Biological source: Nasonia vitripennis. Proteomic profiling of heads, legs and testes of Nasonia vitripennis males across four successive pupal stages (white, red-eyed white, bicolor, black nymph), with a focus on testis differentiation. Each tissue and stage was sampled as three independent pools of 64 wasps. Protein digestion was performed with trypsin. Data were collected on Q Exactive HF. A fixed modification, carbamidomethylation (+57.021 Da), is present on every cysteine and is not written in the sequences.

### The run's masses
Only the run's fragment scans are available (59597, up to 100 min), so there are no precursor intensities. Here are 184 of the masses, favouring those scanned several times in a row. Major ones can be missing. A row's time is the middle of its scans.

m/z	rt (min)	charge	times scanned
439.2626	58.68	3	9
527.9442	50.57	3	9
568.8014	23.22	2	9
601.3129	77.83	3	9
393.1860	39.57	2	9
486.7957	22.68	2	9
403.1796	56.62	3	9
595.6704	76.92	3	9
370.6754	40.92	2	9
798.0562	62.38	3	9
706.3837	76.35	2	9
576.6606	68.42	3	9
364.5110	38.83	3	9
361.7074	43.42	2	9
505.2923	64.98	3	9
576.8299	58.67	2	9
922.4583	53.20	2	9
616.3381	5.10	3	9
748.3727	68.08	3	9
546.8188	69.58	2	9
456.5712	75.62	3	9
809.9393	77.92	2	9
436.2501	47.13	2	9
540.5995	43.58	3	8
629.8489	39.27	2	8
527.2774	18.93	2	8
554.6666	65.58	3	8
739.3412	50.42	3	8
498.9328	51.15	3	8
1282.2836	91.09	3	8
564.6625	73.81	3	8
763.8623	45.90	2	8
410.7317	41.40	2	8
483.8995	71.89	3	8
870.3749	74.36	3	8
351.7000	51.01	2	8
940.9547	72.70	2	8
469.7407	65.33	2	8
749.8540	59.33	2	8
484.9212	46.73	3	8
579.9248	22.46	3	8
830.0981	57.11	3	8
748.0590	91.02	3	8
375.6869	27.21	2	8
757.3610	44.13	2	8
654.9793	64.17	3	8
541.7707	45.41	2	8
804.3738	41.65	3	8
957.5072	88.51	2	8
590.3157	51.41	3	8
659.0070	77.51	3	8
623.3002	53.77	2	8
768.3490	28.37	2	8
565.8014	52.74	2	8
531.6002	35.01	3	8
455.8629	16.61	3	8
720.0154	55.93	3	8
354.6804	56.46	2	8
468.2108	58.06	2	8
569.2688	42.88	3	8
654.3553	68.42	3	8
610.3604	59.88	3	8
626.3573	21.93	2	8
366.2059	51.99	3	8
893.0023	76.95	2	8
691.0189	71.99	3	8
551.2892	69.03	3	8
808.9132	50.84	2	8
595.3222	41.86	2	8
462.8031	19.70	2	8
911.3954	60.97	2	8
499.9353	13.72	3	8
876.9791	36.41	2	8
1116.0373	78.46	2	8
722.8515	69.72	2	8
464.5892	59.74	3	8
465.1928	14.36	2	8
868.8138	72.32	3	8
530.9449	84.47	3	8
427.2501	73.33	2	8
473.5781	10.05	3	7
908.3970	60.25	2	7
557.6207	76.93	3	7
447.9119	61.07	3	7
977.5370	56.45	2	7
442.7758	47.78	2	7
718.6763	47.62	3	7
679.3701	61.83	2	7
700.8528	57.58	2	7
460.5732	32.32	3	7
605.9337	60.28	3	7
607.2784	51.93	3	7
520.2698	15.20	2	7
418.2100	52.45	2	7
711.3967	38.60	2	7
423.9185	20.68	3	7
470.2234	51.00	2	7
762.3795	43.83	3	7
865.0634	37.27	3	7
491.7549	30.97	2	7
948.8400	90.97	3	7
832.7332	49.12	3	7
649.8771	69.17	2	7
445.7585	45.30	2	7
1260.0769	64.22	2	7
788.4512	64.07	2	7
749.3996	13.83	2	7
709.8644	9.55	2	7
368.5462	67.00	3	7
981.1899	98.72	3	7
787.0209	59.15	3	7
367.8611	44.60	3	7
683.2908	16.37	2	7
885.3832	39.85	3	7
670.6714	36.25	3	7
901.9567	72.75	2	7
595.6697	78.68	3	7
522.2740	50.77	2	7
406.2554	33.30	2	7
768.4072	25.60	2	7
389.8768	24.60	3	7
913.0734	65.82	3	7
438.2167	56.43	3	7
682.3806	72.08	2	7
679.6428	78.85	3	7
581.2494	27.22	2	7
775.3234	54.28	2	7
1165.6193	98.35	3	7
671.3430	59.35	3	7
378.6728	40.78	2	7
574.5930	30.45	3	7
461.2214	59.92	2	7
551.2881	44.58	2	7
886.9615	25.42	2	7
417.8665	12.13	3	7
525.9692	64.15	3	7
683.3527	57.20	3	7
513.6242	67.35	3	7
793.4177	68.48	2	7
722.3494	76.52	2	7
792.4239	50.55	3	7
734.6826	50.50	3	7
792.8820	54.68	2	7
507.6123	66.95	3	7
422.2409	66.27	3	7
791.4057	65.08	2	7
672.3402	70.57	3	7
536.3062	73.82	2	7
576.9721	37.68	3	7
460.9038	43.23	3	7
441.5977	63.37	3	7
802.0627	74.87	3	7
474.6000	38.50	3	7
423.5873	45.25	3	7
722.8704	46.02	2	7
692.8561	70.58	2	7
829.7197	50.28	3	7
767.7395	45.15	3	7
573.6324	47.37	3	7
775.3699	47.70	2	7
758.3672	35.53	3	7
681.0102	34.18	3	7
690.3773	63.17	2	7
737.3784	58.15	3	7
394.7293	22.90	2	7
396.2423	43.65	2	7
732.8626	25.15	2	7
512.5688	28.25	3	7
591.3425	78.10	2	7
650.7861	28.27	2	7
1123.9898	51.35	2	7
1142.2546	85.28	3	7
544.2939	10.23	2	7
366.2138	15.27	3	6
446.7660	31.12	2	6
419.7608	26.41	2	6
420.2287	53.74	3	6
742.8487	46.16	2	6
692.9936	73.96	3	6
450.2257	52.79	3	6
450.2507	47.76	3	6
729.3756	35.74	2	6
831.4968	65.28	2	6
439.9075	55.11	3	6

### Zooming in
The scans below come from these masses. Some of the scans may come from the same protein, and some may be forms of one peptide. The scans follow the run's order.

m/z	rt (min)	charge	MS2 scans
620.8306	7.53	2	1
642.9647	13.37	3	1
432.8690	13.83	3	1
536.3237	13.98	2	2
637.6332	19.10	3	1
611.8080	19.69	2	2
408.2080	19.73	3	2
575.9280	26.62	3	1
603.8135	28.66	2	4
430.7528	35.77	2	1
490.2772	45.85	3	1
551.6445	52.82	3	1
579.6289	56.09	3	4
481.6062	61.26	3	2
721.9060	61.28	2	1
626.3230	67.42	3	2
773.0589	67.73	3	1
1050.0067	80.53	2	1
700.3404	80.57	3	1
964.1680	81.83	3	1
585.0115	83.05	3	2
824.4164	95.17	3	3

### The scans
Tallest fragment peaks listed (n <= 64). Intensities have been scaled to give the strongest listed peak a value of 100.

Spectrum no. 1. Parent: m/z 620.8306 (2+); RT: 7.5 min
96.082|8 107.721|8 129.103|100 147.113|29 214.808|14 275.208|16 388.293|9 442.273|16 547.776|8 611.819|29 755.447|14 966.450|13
Matched peaks:
129.103  y1-H2O
147.113  y1
275.208  y2
388.293  y3
442.273  y7^2
547.776  b9^2
611.819  precursor-H2O^2
755.447  y6
966.450  b8
Proposed sequence: [Acetyl]-AEDKHTEIKK
Match confidence: 0.99
Protein: Zinc finger protein ZPR1 (100115924, A0A7M7LRH4)

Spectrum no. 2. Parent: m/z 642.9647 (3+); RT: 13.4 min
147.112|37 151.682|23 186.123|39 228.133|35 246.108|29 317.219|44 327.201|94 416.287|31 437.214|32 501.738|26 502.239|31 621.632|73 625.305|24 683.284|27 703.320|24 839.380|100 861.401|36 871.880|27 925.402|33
Matched peaks:
147.112  y1
186.123  b2
437.214  b8^2
501.738  b9^2
502.239  b9^2 13C
621.632  precursor-CH4SO^3
683.284  y5
925.402  y7
Proposed sequence: GKDAHLNHEELCQTM[Oxidation]K
Match confidence: 0.90
Protein: Uncharacterized protein (A0A7M7Q0J5)

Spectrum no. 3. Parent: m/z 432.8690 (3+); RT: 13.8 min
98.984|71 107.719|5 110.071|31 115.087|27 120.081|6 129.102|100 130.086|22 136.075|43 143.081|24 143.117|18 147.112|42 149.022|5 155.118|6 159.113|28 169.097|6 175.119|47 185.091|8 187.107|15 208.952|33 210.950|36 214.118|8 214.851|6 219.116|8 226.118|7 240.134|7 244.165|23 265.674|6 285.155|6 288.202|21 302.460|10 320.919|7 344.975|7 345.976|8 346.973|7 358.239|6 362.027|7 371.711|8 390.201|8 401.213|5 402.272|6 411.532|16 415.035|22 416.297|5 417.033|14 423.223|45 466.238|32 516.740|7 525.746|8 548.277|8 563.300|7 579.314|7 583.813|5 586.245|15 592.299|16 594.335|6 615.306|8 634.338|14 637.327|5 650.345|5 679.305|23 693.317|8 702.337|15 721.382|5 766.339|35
Matched peaks:
175.119  y1
219.116  a2
265.674  y4^2
288.202  y2
411.532  precursor-CH4SO^3
416.297  y3
516.740  y8-H2O^2
525.746  y8^2
Proposed sequence: M[Oxidation]VEDM[Oxidation]ENKIR
Match confidence: 0.60
Protein: F-actin-capping protein subunit beta (A0A7M7G8J2), if the peptide is right

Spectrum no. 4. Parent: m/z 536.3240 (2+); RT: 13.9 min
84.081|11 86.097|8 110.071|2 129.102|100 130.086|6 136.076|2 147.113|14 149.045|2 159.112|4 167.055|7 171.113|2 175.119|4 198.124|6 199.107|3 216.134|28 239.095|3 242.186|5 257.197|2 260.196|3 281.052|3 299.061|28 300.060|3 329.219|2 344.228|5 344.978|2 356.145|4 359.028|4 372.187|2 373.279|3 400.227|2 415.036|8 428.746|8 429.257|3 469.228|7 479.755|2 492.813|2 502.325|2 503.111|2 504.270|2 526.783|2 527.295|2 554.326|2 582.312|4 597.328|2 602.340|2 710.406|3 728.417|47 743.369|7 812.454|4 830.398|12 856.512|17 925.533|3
Matched peaks:
84.081  immonium K-NH3
86.097  immonium L/I
129.102  y1-H2O
130.086  y1-NH3
147.113  y1
198.124  b2-H2O
199.107  b2-NH3
216.134  b2
242.186  y2-H2O
260.196  y2
344.228  b3
356.145  int. PEE
373.279  y3
469.228  int. PEEL
502.325  y4
582.312  int. PEELI
710.406  y6-H2O
728.417  y6
812.454  b7
856.512  y7
925.533  b8
Proposed sequence: SKKPEELIK
Match confidence: 0.99
Protein: Uncharacterized protein (A0A7M7Q0J5)

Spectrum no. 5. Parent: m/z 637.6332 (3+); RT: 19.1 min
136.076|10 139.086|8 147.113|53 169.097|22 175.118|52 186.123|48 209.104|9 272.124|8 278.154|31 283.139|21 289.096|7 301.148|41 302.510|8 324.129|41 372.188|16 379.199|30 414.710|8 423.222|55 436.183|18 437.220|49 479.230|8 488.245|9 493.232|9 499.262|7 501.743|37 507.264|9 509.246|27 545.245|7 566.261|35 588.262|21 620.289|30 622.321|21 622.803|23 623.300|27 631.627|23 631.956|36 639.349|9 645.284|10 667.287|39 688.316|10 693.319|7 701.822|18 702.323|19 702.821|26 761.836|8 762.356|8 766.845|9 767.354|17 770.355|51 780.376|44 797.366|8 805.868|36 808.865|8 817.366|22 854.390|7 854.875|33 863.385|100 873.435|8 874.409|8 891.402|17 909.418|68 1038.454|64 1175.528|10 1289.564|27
Against scan 2, the neutral mass is about 15.99 Da lighter. The peaks in common include that scan's b2, b8^2, b9^2 and y1. Shifted by that mass: scan 2's y5 to 667.287, y7 to 909.418.
Matched peaks:
147.113  y1
169.097  b2-NH3
186.123  b2
209.104  int. AH
278.154  y2
283.139  b3-H2O
289.096  int. CQ
301.148  b3
324.129  int. DAH
372.188  b4
379.199  y3
437.220  b8^2
493.232  b9-NH3^2
501.743  b9^2
507.264  y4
509.246  b5
566.261  b10^2
588.262  y9^2
622.321  b6
622.803  b11^2
623.300  b11^2 13C
631.627  precursor-H2O^3
631.956  precursor-NH3^3
645.284  y10^2
667.287  y5
693.319  y11-NH3^2
701.822  y11^2
702.323  y11^2 13C
702.821  b12^2
761.836  y12-NH3^2
762.356  y6-H2O
766.845  b13^2
770.355  y12^2
780.376  y6
797.366  y13-NH3^2
805.868  y13^2
808.865  b14-NH3^2
817.366  b14^2
854.390  y14-H2O^2
854.875  y14-NH3^2
863.385  y14^2
873.435  b8
891.402  y7-H2O
909.418  y7
1038.454  y8
1175.528  y9
1289.564  y10
Proposed sequence: GKDAHLNHEELCQTMK
Match confidence: 0.99
Protein: Uncharacterized protein (A0A7M7Q0J5)

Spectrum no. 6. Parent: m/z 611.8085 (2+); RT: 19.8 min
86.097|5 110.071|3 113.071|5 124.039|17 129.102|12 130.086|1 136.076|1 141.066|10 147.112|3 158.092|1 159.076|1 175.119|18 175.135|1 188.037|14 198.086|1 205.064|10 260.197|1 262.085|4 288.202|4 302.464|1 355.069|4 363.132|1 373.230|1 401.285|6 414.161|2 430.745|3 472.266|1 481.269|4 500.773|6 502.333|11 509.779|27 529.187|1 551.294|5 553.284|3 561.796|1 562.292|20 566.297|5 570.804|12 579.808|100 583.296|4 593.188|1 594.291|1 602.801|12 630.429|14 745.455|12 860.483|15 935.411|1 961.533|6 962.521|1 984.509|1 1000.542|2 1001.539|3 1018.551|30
Matched peaks:
86.097  immonium L/I
141.066  b2-CH4SO
158.092  y1-NH3
159.076  int. GT
175.119  y1
198.086  b3-CH4SO
205.064  b2
262.085  b3
288.202  y2
363.132  b4
373.230  y6^2
401.285  y3
414.161  b5-CH4SO
430.745  y7^2
472.266  y8-H2O^2
481.269  y8^2
500.773  y9-H2O^2
502.333  y4
509.779  y9^2
529.187  b6-CH4SO
551.294  y10-CH4SO^2
579.808  precursor-CH4SO^2
583.296  y10^2
593.188  b6
602.801  precursor-H2O^2
630.429  y5
745.455  y6
860.483  y7
935.411  b9
961.533  y8
1000.542  y9-H2O
1018.551  y9
Proposed sequence: GM[Oxidation]GTDDKTLIR
Match confidence: 0.99
Protein: Annexin (100113566, A0A7M7QYY0)

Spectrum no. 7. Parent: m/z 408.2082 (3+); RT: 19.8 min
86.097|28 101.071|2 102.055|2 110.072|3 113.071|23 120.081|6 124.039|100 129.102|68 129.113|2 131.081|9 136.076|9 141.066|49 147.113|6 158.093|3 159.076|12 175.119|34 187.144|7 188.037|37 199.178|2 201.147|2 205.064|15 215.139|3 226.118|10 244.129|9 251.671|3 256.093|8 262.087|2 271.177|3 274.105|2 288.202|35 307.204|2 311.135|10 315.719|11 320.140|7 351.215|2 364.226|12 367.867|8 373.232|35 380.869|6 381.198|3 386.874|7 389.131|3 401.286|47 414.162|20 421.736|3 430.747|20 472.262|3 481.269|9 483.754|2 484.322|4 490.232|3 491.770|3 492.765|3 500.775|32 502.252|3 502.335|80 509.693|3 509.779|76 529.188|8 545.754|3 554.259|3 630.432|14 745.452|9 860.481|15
Same neutral mass as scan 6, at another charge and at about the same time. Recurring here: scan 6's y4, y5, y6, y6^2, y7, y7^2, y8^2 and y9^2.
Matched peaks:
86.097  immonium L/I
129.113  immonium R
131.081  int. GT-CO
141.066  b2-CH4SO
158.093  y1-NH3
159.076  int. GT
175.119  y1
187.144  int. TL-CO
201.147  y3^2
205.064  b2
215.139  int. TL
244.129  int. DK
251.671  y4^2
256.093  int. GTD-H2O
262.087  b3
271.177  y2-NH3
274.105  int. GTD
288.202  y2
307.204  y5-NH3^2
315.719  y5^2
364.226  y6-H2O^2
373.232  y6^2
386.874  precursor-CH4SO^3
389.131  int. GTDD
401.286  y3
414.162  b5-CH4SO
421.736  y7-H2O^2
430.747  y7^2
472.262  y8-H2O^2
481.269  y8^2
484.322  y4-H2O
500.775  y9-H2O^2
502.335  y4
509.779  y9^2
529.188  b6-CH4SO
630.432  y5
745.452  y6
860.481  y7
Proposed sequence: GM[Oxidation]GTDDKTLIR
Match confidence: 0.99
Protein: Annexin (100113566, A0A7M7QYY0)

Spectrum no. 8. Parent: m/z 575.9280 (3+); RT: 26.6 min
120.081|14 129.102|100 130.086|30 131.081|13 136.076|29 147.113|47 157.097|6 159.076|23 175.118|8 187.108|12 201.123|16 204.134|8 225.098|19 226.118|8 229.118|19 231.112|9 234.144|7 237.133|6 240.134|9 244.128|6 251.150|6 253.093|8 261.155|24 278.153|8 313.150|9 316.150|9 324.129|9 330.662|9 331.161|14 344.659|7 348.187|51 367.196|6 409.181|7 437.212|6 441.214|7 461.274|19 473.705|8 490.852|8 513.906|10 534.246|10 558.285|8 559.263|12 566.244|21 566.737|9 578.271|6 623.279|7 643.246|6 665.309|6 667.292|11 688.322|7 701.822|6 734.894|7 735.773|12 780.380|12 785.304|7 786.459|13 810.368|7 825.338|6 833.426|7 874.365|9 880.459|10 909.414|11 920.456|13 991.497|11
Compared with scan 5, the neutral mass is about 185.12 Da lighter. Recurring here: that scan's y1, y2, y5, y6, y7 and y11^2. Shifted by that mass, divided by the ion's charge: that scan's b5 to 324.129 (b3 here), b6 to 437.212 (b4 here), b8 to 688.322 (b6 here), b8^2 to 344.659 (b6^2 here), b9^2 to 409.181 (b7^2 here).
Matched peaks:
129.102  y1-H2O
130.086  y1-NH3
147.113  y1
159.076  a2
278.153  y2
324.129  b3
344.659  b6^2
409.181  b7^2
437.212  b4
473.705  b8^2
513.906  y12^3
667.292  y5
688.322  b6
701.822  y11^2
780.380  y6
909.414  y7
Proposed sequence: DAHLNHEELCQTMK
Match confidence: 0.99
Protein: Uncharacterized protein (A0A7M7Q0J5)
Probable co-eluting peptide: GVVHDDYDCSHYMK (3+), giving b2 157.097, y3 441.214, y4 578.271, b6 623.279, y5 665.309, y6 825.338

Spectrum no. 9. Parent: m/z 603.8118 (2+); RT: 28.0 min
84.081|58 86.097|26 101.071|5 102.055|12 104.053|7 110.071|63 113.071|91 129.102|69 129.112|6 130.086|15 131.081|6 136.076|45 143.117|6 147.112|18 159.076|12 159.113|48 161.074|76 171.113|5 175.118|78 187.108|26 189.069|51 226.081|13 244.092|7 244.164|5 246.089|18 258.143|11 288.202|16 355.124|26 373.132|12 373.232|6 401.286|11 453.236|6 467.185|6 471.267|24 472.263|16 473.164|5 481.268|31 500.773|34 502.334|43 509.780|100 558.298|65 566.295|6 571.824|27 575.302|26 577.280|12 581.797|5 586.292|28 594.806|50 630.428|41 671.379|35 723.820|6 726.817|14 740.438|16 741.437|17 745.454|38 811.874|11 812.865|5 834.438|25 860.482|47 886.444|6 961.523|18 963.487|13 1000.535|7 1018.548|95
Compared with scan 6, this peptide measures about 15.99 Da lighter. The peaks in common include that scan's y5, y6, y6^2, y7, y8, y8^2, y9 and y9^2. Moved by the same mass, divided by the ion's charge: scan 6's b2 to 189.069, b3 to 246.089, y10^2 to 575.302.
Matched peaks:
84.081  immonium K-NH3
86.097  immonium L/I
104.053  immonium M
129.112  immonium R
131.081  int. GT-CO
159.076  int. GT
161.074  a2
175.118  y1
189.069  b2
246.089  b3
288.202  y2
373.232  y6^2
401.286  y3
472.263  y8-H2O^2
481.268  y8^2
500.773  y9-H2O^2
502.334  y4
509.780  y9^2
566.295  y10-H2O^2
575.302  y10^2
594.806  precursor-H2O^2
630.428  y5
745.454  y6
860.482  y7
961.523  y8
1000.535  y9-H2O
1018.548  y9
Proposed sequence: GMGTDDKTLIR
Match confidence: 0.99
Protein: Annexin (100113566, A0A7M7QYY0)

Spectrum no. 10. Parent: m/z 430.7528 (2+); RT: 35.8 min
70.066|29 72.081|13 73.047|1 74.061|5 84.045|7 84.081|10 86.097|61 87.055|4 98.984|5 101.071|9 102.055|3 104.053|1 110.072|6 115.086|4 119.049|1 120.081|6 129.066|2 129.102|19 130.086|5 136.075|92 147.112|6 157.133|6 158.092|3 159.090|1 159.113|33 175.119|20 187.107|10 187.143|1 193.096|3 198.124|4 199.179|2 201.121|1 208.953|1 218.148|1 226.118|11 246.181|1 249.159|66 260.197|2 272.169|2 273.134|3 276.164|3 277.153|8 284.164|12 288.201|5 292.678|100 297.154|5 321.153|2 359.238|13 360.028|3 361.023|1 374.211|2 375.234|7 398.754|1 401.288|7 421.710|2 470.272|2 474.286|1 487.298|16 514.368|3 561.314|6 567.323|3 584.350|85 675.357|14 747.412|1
Matched peaks:
70.066  immonium P
84.045  immonium Q-NH3
86.097  immonium L/I
101.071  immonium Q
136.075  immonium Y
158.092  y1-NH3
175.119  y1
198.124  int. PQ-CO
226.118  int. PQ
249.159  a2
277.153  b2
284.164  y5-NH3^2
288.201  y2
292.678  y5^2
297.154  int. PQA
359.238  y3
470.272  y4-NH3
487.298  y4
567.323  y5-NH3
584.350  y5
747.412  y6
Proposed sequence: LYPQALR
Match confidence: 0.99
Protein: Uncharacterized protein (A0A7M7Q0J5)

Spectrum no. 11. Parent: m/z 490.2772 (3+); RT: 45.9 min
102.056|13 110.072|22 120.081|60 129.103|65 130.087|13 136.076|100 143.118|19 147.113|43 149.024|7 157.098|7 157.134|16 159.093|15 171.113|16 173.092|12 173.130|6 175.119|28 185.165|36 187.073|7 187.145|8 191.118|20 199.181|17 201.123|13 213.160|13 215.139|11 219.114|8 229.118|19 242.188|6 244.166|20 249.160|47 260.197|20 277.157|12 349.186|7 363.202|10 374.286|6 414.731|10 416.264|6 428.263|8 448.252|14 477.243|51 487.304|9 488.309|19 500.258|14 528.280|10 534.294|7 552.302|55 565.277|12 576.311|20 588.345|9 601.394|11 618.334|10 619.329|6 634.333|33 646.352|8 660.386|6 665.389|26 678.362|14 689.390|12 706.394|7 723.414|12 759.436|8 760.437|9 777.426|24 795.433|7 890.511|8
Matched peaks: -
Proposed sequence: unknown

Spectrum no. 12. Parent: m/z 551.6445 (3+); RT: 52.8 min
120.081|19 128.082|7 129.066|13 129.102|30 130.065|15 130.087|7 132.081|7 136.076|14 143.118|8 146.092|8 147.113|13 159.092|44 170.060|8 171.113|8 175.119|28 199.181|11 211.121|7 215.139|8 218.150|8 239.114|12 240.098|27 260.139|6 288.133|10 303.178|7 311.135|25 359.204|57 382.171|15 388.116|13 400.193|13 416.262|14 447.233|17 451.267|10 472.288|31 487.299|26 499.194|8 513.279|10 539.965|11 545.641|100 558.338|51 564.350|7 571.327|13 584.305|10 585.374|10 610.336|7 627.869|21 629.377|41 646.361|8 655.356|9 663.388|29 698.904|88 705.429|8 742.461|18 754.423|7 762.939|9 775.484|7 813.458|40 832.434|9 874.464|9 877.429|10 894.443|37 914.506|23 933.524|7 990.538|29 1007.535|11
Matched peaks:
175.119  y1
239.114  b2-H2O
240.098  b2-NH3
303.178  y2
311.135  b3-NH3
382.171  b4-NH3
400.193  int. RQD
416.262  y3
447.233  b8-H2O^2
487.299  y4
513.279  int. LRQD
545.641  precursor-H2O^3
558.338  y5
571.327  y10^2
610.336  b12-H2O^2
627.869  y11^2
629.377  y6
663.388  y12^2
698.904  y13^2
742.461  y7
754.423  y14-NH3^2
762.939  y14^2
894.443  b8-NH3
1007.535  b9-NH3
Proposed sequence: QQAALRQDLAAALQR
Match confidence: 0.99
Protein: F-actin-capping protein subunit beta (A0A7M7G8J2)
Probable co-eluting peptide: WTNNLLPSR (2+), giving b2 288.133, y3 359.204, y4 472.288, y5 585.374, y7 813.458, y8 914.506

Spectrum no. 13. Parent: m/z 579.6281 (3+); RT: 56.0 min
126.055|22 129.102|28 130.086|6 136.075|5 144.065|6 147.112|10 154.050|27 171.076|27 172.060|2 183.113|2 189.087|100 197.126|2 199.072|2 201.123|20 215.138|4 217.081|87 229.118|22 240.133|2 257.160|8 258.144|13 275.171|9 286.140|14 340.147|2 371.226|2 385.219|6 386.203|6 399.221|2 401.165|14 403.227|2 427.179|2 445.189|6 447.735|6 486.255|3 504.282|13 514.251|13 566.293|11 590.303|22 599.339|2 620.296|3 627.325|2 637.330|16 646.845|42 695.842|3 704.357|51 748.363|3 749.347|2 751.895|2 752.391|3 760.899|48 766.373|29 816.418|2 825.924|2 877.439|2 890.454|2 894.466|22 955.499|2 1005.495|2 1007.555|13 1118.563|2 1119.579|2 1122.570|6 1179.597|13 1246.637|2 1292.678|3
Matched peaks:
129.102  y1-H2O
130.086  y1-NH3
136.075  immonium Y
147.112  y1
189.087  a2
199.072  b2-H2O
201.123  int. ID-CO
217.081  b2
229.118  int. ID
257.160  y2-H2O
258.144  y2-NH3
275.171  y2
286.140  int. DLG
371.226  int. IKE
385.219  y3-H2O
386.203  y3-NH3
399.221  int. IDLG
401.165  int. DLGD
403.227  y3
427.179  b4-H2O
445.189  b4
447.735  y7^2
486.255  b9^2
504.282  y8^2
566.293  y4
590.303  y10^2
620.296  y5-NH3
637.330  y5
646.845  y11^2
695.842  y12-NH3^2
704.357  y12^2
748.363  y6-H2O
749.347  y6-NH3
751.895  y13-H2O^2
752.391  y13-NH3^2
760.899  y13^2
766.373  y6
816.418  y14-H2O^2
877.439  y7-NH3
894.466  y7
1007.555  y8
1122.570  y9
1179.597  y10
1292.678  y11
Proposed sequence: SEIDLGDIKEAYQQK
Match confidence: 0.99
Protein: Annexin (100113566, A0A7M7QYY0)

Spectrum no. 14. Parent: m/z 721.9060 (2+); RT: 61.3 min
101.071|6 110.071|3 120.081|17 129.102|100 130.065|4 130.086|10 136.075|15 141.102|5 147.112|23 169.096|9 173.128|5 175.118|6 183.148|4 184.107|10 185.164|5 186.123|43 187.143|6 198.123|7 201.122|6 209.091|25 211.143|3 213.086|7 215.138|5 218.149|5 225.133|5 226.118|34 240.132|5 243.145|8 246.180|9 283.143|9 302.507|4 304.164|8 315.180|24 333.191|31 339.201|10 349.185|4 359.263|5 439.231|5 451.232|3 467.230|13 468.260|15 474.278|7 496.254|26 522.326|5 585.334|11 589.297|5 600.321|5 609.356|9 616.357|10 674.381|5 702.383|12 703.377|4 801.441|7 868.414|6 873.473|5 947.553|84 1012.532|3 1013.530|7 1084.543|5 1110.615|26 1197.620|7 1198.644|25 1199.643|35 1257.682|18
Matched peaks:
101.071  immonium Q
120.081  immonium F
129.102  y1-H2O
130.086  y1-NH3
136.075  immonium Y
147.112  y1
169.096  b2-NH3
173.128  int. LS-CO
186.123  b2
198.123  int. PQ-CO
201.122  int. LS
226.118  int. PQ
246.180  y2
315.180  b3-H2O
333.191  b3
339.201  int. PQL
359.263  y3
439.231  int. KFY
468.260  a4
474.278  y8^2
496.254  b4
522.326  y4
589.297  int. PQLSY
609.356  y5
702.383  int. PQLSYL
947.553  y8
1084.543  b9
1110.615  y9
1197.620  b10
1257.682  y10
Proposed sequence: GKFYPQLSYLVK
Match confidence: 0.99
Protein: Uncharacterized protein (A0A7M7Q0J5)

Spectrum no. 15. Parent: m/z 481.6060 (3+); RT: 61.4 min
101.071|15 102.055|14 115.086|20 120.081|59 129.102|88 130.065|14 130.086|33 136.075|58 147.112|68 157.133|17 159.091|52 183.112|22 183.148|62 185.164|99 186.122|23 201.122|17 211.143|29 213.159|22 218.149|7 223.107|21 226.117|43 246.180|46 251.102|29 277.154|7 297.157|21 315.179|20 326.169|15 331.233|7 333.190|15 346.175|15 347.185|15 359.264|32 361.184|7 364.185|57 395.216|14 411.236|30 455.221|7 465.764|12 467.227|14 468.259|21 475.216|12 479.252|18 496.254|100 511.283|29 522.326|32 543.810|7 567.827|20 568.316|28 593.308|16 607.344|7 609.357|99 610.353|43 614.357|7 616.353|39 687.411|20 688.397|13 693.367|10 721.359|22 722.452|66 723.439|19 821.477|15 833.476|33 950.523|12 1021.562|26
Same neutral mass as scan 14, at another charge and at about the same time. Shared peaks include scan 14's b2, b3, b4, y1, y2, y3, y4 and y5.
Matched peaks:
101.071  immonium Q
120.081  immonium F
129.102  y1-H2O
130.086  y1-NH3
136.075  immonium Y
147.112  y1
183.112  int. LS-H2O
185.164  int. LV-CO
186.122  b2
201.122  int. LS
213.159  int. LV
223.107  int. SY-CO
226.117  int. PQ
246.180  y2
251.102  int. SY
277.154  int. YL
297.157  b5^2
315.179  b3-H2O
333.190  b3
346.175  int. LSY-H2O
359.264  y3
361.184  b6^2
364.185  int. LSY
465.764  y8-NH3^2
468.259  a4
496.254  b4
522.326  y4
593.308  b5
609.357  y5
693.367  a6
721.359  b6
833.476  y7-NH3
Proposed sequence: GKFYPQLSYLVK
Match confidence: 0.99
Protein: Uncharacterized protein (A0A7M7Q0J5)

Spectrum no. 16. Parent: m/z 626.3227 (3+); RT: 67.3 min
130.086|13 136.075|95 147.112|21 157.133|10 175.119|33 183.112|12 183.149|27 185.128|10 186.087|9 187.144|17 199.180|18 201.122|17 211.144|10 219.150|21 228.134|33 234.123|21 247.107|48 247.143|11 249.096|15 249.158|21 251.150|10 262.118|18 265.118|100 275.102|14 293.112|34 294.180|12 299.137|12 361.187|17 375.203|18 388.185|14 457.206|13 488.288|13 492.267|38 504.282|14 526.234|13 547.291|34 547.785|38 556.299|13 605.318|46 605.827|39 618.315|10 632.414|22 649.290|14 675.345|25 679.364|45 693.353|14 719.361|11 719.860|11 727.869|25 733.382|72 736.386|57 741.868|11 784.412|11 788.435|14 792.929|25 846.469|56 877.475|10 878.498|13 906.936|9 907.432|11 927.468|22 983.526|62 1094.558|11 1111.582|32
Matched peaks:
136.075  immonium Y
175.119  y1
183.112  int. TV-H2O
201.122  int. TV
219.150  int. FV-CO
228.134  int. LN
234.123  int. NF-CO
247.143  int. FV
251.150  int. HI
262.118  int. NF
265.118  a2
275.102  b2-H2O
293.112  b2
361.187  int. NFV
375.203  int. LNF
388.185  b3-H2O
492.267  y8^2
504.282  y4
547.291  y9-H2O^2
547.785  y9-NH3^2
556.299  y9^2
605.318  y5
605.827  y10^2
649.290  b5-H2O
679.364  y11^2
727.869  y12-NH3^2
733.382  y6
736.386  y12^2
784.412  y13-NH3^2
792.929  y13^2
846.469  y7
983.526  y8
1094.558  y9-NH3
1111.582  y9
Proposed sequence: EYLNFVQHIQTTVER
Match confidence: 0.99
Protein: Uncharacterized protein (A0A7M7Q0J5)

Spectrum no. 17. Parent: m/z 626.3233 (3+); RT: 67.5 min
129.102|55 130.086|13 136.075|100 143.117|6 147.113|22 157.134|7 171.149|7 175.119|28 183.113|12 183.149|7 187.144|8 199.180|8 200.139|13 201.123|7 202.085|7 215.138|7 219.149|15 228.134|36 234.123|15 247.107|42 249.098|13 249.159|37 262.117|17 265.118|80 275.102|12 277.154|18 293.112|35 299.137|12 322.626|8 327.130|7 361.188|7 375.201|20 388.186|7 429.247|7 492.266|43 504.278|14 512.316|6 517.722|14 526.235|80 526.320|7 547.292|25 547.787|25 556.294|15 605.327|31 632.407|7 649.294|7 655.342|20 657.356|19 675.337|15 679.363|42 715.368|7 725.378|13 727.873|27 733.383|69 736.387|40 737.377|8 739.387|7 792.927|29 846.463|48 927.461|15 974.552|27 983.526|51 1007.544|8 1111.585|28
The same precursor as scan 16 and at about the same time. Recurring here: that scan's y7, y8, y8^2, y9, y9^2, y11^2, y12^2 and y13^2.
Matched peaks:
136.075  immonium Y
175.119  y1
183.113  int. TV-H2O
200.139  int. LN-CO
201.123  int. TV
228.134  int. LN
234.123  int. NF-CO
249.159  int. YL-CO
262.117  int. NF
265.118  a2
275.102  b2-H2O
277.154  int. YL
293.112  b2
361.188  int. NFV
375.201  int. LNF
388.186  b3-H2O
492.266  y8^2
504.278  y4
547.292  y9-H2O^2
547.787  y9-NH3^2
556.294  y9^2
605.327  y5
649.294  b5-H2O
679.363  y11^2
715.368  y6-H2O
727.873  y12-NH3^2
733.383  y6
736.387  y12^2
792.927  y13^2
846.463  y7
983.526  y8
1111.585  y9
Proposed sequence: EYLNFVQHIQTTVER
Match confidence: 0.99
Protein: Uncharacterized protein (A0A7M7Q0J5)

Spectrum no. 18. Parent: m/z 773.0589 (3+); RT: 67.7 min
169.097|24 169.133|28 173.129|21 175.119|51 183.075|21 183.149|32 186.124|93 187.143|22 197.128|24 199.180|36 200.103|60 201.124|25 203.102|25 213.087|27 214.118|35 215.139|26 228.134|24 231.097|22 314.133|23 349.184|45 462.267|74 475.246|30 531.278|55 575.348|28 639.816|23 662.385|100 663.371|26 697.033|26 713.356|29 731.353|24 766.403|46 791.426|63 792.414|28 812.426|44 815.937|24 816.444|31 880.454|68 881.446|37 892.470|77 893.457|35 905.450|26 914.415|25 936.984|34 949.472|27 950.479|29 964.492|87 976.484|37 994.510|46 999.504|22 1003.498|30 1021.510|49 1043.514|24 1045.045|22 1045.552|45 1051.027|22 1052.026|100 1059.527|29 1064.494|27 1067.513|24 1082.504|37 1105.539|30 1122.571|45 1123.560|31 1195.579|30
Matched peaks:
173.129  int. LS-CO
175.119  y1
183.075  b2-NH3
187.143  int. TL-CO
197.128  int. TL-H2O
200.103  b2
201.124  int. LS
203.102  int. TE-CO
213.087  int. TE-H2O
215.139  int. TL
231.097  int. TE
349.184  y3
462.267  y4
575.348  y5
639.816  b12-H2O^2
662.385  y6
713.356  b13^2
791.426  y7
892.470  y8
950.479  y17-H2O^2
976.484  b18-NH3^2
1003.498  y9-H2O
1021.510  y9
1051.027  y19-NH3^2
1059.527  y19^2
1064.494  b10-H2O
1082.504  b10
1105.539  y10-NH3
1122.571  y10
1123.560  y20^2
1195.579  b11
Proposed sequence: AQLSLSHEDTLTETESIISSR
Match confidence: 0.99
Protein: Dishevelled (A0A7M7H9Y0)

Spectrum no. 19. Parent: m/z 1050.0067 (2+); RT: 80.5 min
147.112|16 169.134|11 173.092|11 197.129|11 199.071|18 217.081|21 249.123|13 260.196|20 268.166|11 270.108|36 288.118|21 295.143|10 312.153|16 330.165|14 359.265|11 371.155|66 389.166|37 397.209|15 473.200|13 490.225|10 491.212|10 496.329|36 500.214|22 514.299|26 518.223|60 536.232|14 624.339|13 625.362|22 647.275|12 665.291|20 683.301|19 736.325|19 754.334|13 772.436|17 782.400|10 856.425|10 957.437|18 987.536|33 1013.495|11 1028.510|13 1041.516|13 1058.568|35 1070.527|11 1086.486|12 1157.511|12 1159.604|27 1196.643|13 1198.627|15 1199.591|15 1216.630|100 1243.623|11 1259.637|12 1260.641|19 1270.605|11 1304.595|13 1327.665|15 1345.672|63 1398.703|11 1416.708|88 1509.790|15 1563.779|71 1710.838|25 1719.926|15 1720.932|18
Matched peaks:
147.112  y1
173.092  int. TA
199.071  b2-H2O
217.081  b2
249.123  int. TF
260.196  y2
270.108  b3-H2O
288.118  b3
295.143  int. FF
359.265  y3
371.155  b4-H2O
389.166  b4
496.329  y4
518.223  b5-H2O
536.232  b5
625.362  y5
665.291  b6-H2O
683.301  b6
736.325  b7-H2O
754.334  b7
772.436  y6
782.400  y14^2
987.536  y8
1058.568  y9
1159.604  y10
1198.627  y11-H2O
1199.591  y11-NH3
1216.630  y11
1327.665  y12-H2O
1345.672  y12
1398.703  y13-H2O
1416.708  y13
1563.779  y14
1710.838  y15
Proposed sequence: DTATFFAEGTASQFEHVLK
Match confidence: 0.99
Protein: Uncharacterized protein (A0A7M7Q0J5)

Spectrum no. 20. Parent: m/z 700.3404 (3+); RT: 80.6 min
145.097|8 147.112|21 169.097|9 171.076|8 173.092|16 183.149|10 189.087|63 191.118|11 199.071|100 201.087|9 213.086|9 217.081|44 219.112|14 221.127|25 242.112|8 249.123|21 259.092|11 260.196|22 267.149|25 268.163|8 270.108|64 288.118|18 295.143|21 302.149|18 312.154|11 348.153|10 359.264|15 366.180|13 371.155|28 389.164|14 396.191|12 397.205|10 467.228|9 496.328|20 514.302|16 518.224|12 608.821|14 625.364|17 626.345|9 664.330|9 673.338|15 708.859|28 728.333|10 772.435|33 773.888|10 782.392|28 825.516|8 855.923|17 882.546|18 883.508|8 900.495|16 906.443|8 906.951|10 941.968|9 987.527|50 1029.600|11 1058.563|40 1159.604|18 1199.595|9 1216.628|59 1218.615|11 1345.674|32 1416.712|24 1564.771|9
The same neutral mass as scan 19, at another charge and at about the same time. Recurring here: that scan's y6, y8, y9, y10, y11, y12, y13 and y14^2.
Matched peaks:
145.097  int. TA-CO
147.112  y1
173.092  int. TA
189.087  a2
191.118  int. FA-CO
199.071  b2-H2O
201.087  int. AE
217.081  b2
219.112  int. FA
221.127  int. TF-CO
249.123  int. TF
260.196  y2
267.149  int. FF-CO
270.108  b3-H2O
288.118  b3
295.143  int. FF
348.153  int. FAE
359.264  y3
366.180  int. FFA
371.155  b4-H2O
389.164  b4
396.191  int. TFF
467.228  int. ATFF
496.328  y4
518.224  b5-H2O
608.821  y11^2
625.364  y5
664.330  y12-H2O^2
673.338  y12^2
708.859  y13^2
772.435  y6
773.888  y14-NH3^2
782.392  y14^2
855.923  y15^2
900.495  y7
906.443  y16^2
906.951  y16^2 13C
941.968  y17^2
987.527  y8
1058.563  y9
1159.604  y10
1199.595  y11-NH3
1216.628  y11
1345.674  y12
1416.712  y13
Proposed sequence: DTATFFAEGTASQFEHVLK
Match confidence: 0.99
Protein: Uncharacterized protein (A0A7M7Q0J5)

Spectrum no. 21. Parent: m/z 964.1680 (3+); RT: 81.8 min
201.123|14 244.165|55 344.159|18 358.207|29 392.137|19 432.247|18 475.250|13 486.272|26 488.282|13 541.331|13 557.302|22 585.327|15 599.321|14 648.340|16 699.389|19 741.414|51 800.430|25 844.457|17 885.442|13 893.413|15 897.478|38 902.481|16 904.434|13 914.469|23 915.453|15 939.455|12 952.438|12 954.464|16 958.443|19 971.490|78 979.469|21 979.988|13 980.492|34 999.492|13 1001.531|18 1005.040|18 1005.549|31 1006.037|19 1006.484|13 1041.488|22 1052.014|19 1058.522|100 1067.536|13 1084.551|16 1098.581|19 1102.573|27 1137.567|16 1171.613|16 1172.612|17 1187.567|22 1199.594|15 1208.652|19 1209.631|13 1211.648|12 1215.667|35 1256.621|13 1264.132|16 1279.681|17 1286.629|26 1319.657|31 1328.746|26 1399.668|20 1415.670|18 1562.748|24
Matched peaks:
201.123  int. IS
244.165  y2
358.207  y3
486.272  y4
541.331  b5
585.327  y5
599.321  b11-H2O^2
699.389  y6
741.414  b7
800.430  y7
914.469  y8
954.464  y9-NH3
971.490  y9
980.492  b18-NH3^2
1001.531  b9
1041.488  y10-NH3
1058.522  y10
1084.551  b10-H2O
1102.573  b10
1171.613  y11
1172.612  y11 13C
1215.667  b11
1286.629  y12
1328.746  b12
1415.670  y13
1562.748  y14
Proposed sequence: ALKEVAEPYTIIFEDISGNTNVQNPK
Match confidence: 0.99
Protein: Zinc finger protein ZPR1 (100115924, A0A7M7LRH4)

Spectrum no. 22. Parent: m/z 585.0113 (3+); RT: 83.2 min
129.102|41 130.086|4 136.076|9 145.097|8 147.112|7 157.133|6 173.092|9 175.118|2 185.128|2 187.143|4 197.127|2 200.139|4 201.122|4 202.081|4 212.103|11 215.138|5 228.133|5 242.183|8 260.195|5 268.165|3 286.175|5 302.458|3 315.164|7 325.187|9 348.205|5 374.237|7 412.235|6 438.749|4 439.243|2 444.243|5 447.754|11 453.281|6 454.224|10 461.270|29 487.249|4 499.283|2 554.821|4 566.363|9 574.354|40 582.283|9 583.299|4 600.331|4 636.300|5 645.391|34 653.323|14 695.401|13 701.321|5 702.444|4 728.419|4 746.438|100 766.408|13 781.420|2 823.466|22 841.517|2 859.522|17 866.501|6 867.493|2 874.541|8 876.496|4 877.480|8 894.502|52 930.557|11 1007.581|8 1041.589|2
Matched peaks:
129.102  y1-H2O
130.086  y1-NH3
145.097  int. TA-CO
147.112  y1
157.133  int. AI-CO
173.092  int. TA
185.128  int. AI
187.143  int. IT-CO
197.127  int. IT-H2O
200.139  int. NL-CO
201.122  int. LS
202.081  int. SN
212.103  int. PN
215.138  int. IT
228.133  int. NL
242.183  b2
260.195  y2
268.165  int. AIT-H2O
286.175  int. AIT
315.164  int. LSN
325.187  int. LPN
348.205  b6^2
374.237  y3
412.235  b7^2
438.749  b8-H2O^2
439.243  b8-NH3^2
444.243  y4-NH3
447.754  b8^2
453.281  b4
454.224  int. PNLE
461.270  y4
554.821  b10^2
566.363  b5
574.354  y5
582.283  int. PNLEQ
645.391  y6
653.323  int. PNLEQA
695.401  b6
728.419  y7-H2O
746.438  y7
823.466  b7
841.517  y8-H2O
859.522  y8
866.501  a8
876.496  b8-H2O
877.480  b8-NH3
894.502  b8
930.557  y9
1007.581  b9
1041.589  y10-NH3
Proposed sequence: KLPNLEQAITALSNLK
Match confidence: 0.99
Protein: Uncharacterized protein (A0A7M7Q0J5)

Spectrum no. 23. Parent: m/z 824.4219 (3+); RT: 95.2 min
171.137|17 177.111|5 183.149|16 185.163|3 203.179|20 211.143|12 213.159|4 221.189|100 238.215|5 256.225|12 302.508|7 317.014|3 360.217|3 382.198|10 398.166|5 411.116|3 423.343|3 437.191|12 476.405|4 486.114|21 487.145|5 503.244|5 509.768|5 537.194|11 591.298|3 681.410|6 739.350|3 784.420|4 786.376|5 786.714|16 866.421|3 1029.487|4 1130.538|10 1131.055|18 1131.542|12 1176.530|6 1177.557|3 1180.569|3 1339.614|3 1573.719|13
Matched peaks: -
Proposed sequence: no peptide assigned

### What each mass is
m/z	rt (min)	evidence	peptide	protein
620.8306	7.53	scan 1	[Acetyl]-AEDKHTEIKK	Zinc finger protein ZPR1 (A0A7M7LRH4)
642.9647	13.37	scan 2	GKDAHLNHEELCQTM[Oxidation]K	Uncharacterized protein (A0A7M7Q0J5)
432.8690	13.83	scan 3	M[Oxidation]VEDM[Oxidation]ENKIR (uncertain)	F-actin-capping protein subunit beta (A0A7M7G8J2), if the peptide is right
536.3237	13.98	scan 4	SKKPEELIK	Uncharacterized protein (A0A7M7Q0J5)
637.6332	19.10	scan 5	GKDAHLNHEELCQTMK	Uncharacterized protein (A0A7M7Q0J5)
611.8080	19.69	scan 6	GM[Oxidation]GTDDKTLIR	Annexin (A0A7M7QYY0)
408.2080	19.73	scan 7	GM[Oxidation]GTDDKTLIR	Annexin (A0A7M7QYY0)
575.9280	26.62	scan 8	DAHLNHEELCQTMK	Uncharacterized protein (A0A7M7Q0J5)
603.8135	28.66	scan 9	GMGTDDKTLIR	Annexin (A0A7M7QYY0)
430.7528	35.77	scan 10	LYPQALR	Uncharacterized protein (A0A7M7Q0J5)
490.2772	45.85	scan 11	no label	-
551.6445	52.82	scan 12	QQAALRQDLAAALQR	F-actin-capping protein subunit beta (A0A7M7G8J2)
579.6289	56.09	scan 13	SEIDLGDIKEAYQQK	Annexin (A0A7M7QYY0)
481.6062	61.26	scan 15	GKFYPQLSYLVK	Uncharacterized protein (A0A7M7Q0J5)
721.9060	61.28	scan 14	GKFYPQLSYLVK	Uncharacterized protein (A0A7M7Q0J5)
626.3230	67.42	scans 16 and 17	EYLNFVQHIQTTVER	Uncharacterized protein (A0A7M7Q0J5)
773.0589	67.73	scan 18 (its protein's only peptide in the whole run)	AQLSLSHEDTLTETESIISSR	Dishevelled (A0A7M7H9Y0) (rests on one peptide)
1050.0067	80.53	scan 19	DTATFFAEGTASQFEHVLK	Uncharacterized protein (A0A7M7Q0J5)
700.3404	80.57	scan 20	DTATFFAEGTASQFEHVLK	Uncharacterized protein (A0A7M7Q0J5)
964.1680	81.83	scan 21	ALKEVAEPYTIIFEDISGNTNVQNPK	Zinc finger protein ZPR1 (A0A7M7LRH4)
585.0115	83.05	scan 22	KLPNLEQAITALSNLK	Uncharacterized protein (A0A7M7Q0J5)
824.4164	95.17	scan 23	no label	-

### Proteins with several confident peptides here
- Scans 1 and 21: 2 peptides of Zinc finger protein ZPR1 (100115924, A0A7M7LRH4). These scans cover residues 2-11 and 168-193 of its 443 residues.
- Scans 2, 4, 5, 8, 10, 14, 15, 16, 17, 19, 20 and 22: 8 peptides of Uncharacterized protein (A0A7M7Q0J5). These scans cover residues 6-31, 39-47, 64-79, 85-96, 113-128 and 170-184 of its 378 residues.
- Scans 6, 7, 9 and 13: 2 peptides of Annexin (100113566, A0A7M7QYY0). These scans cover residues 267-277 and 283-297 of its 323 residues.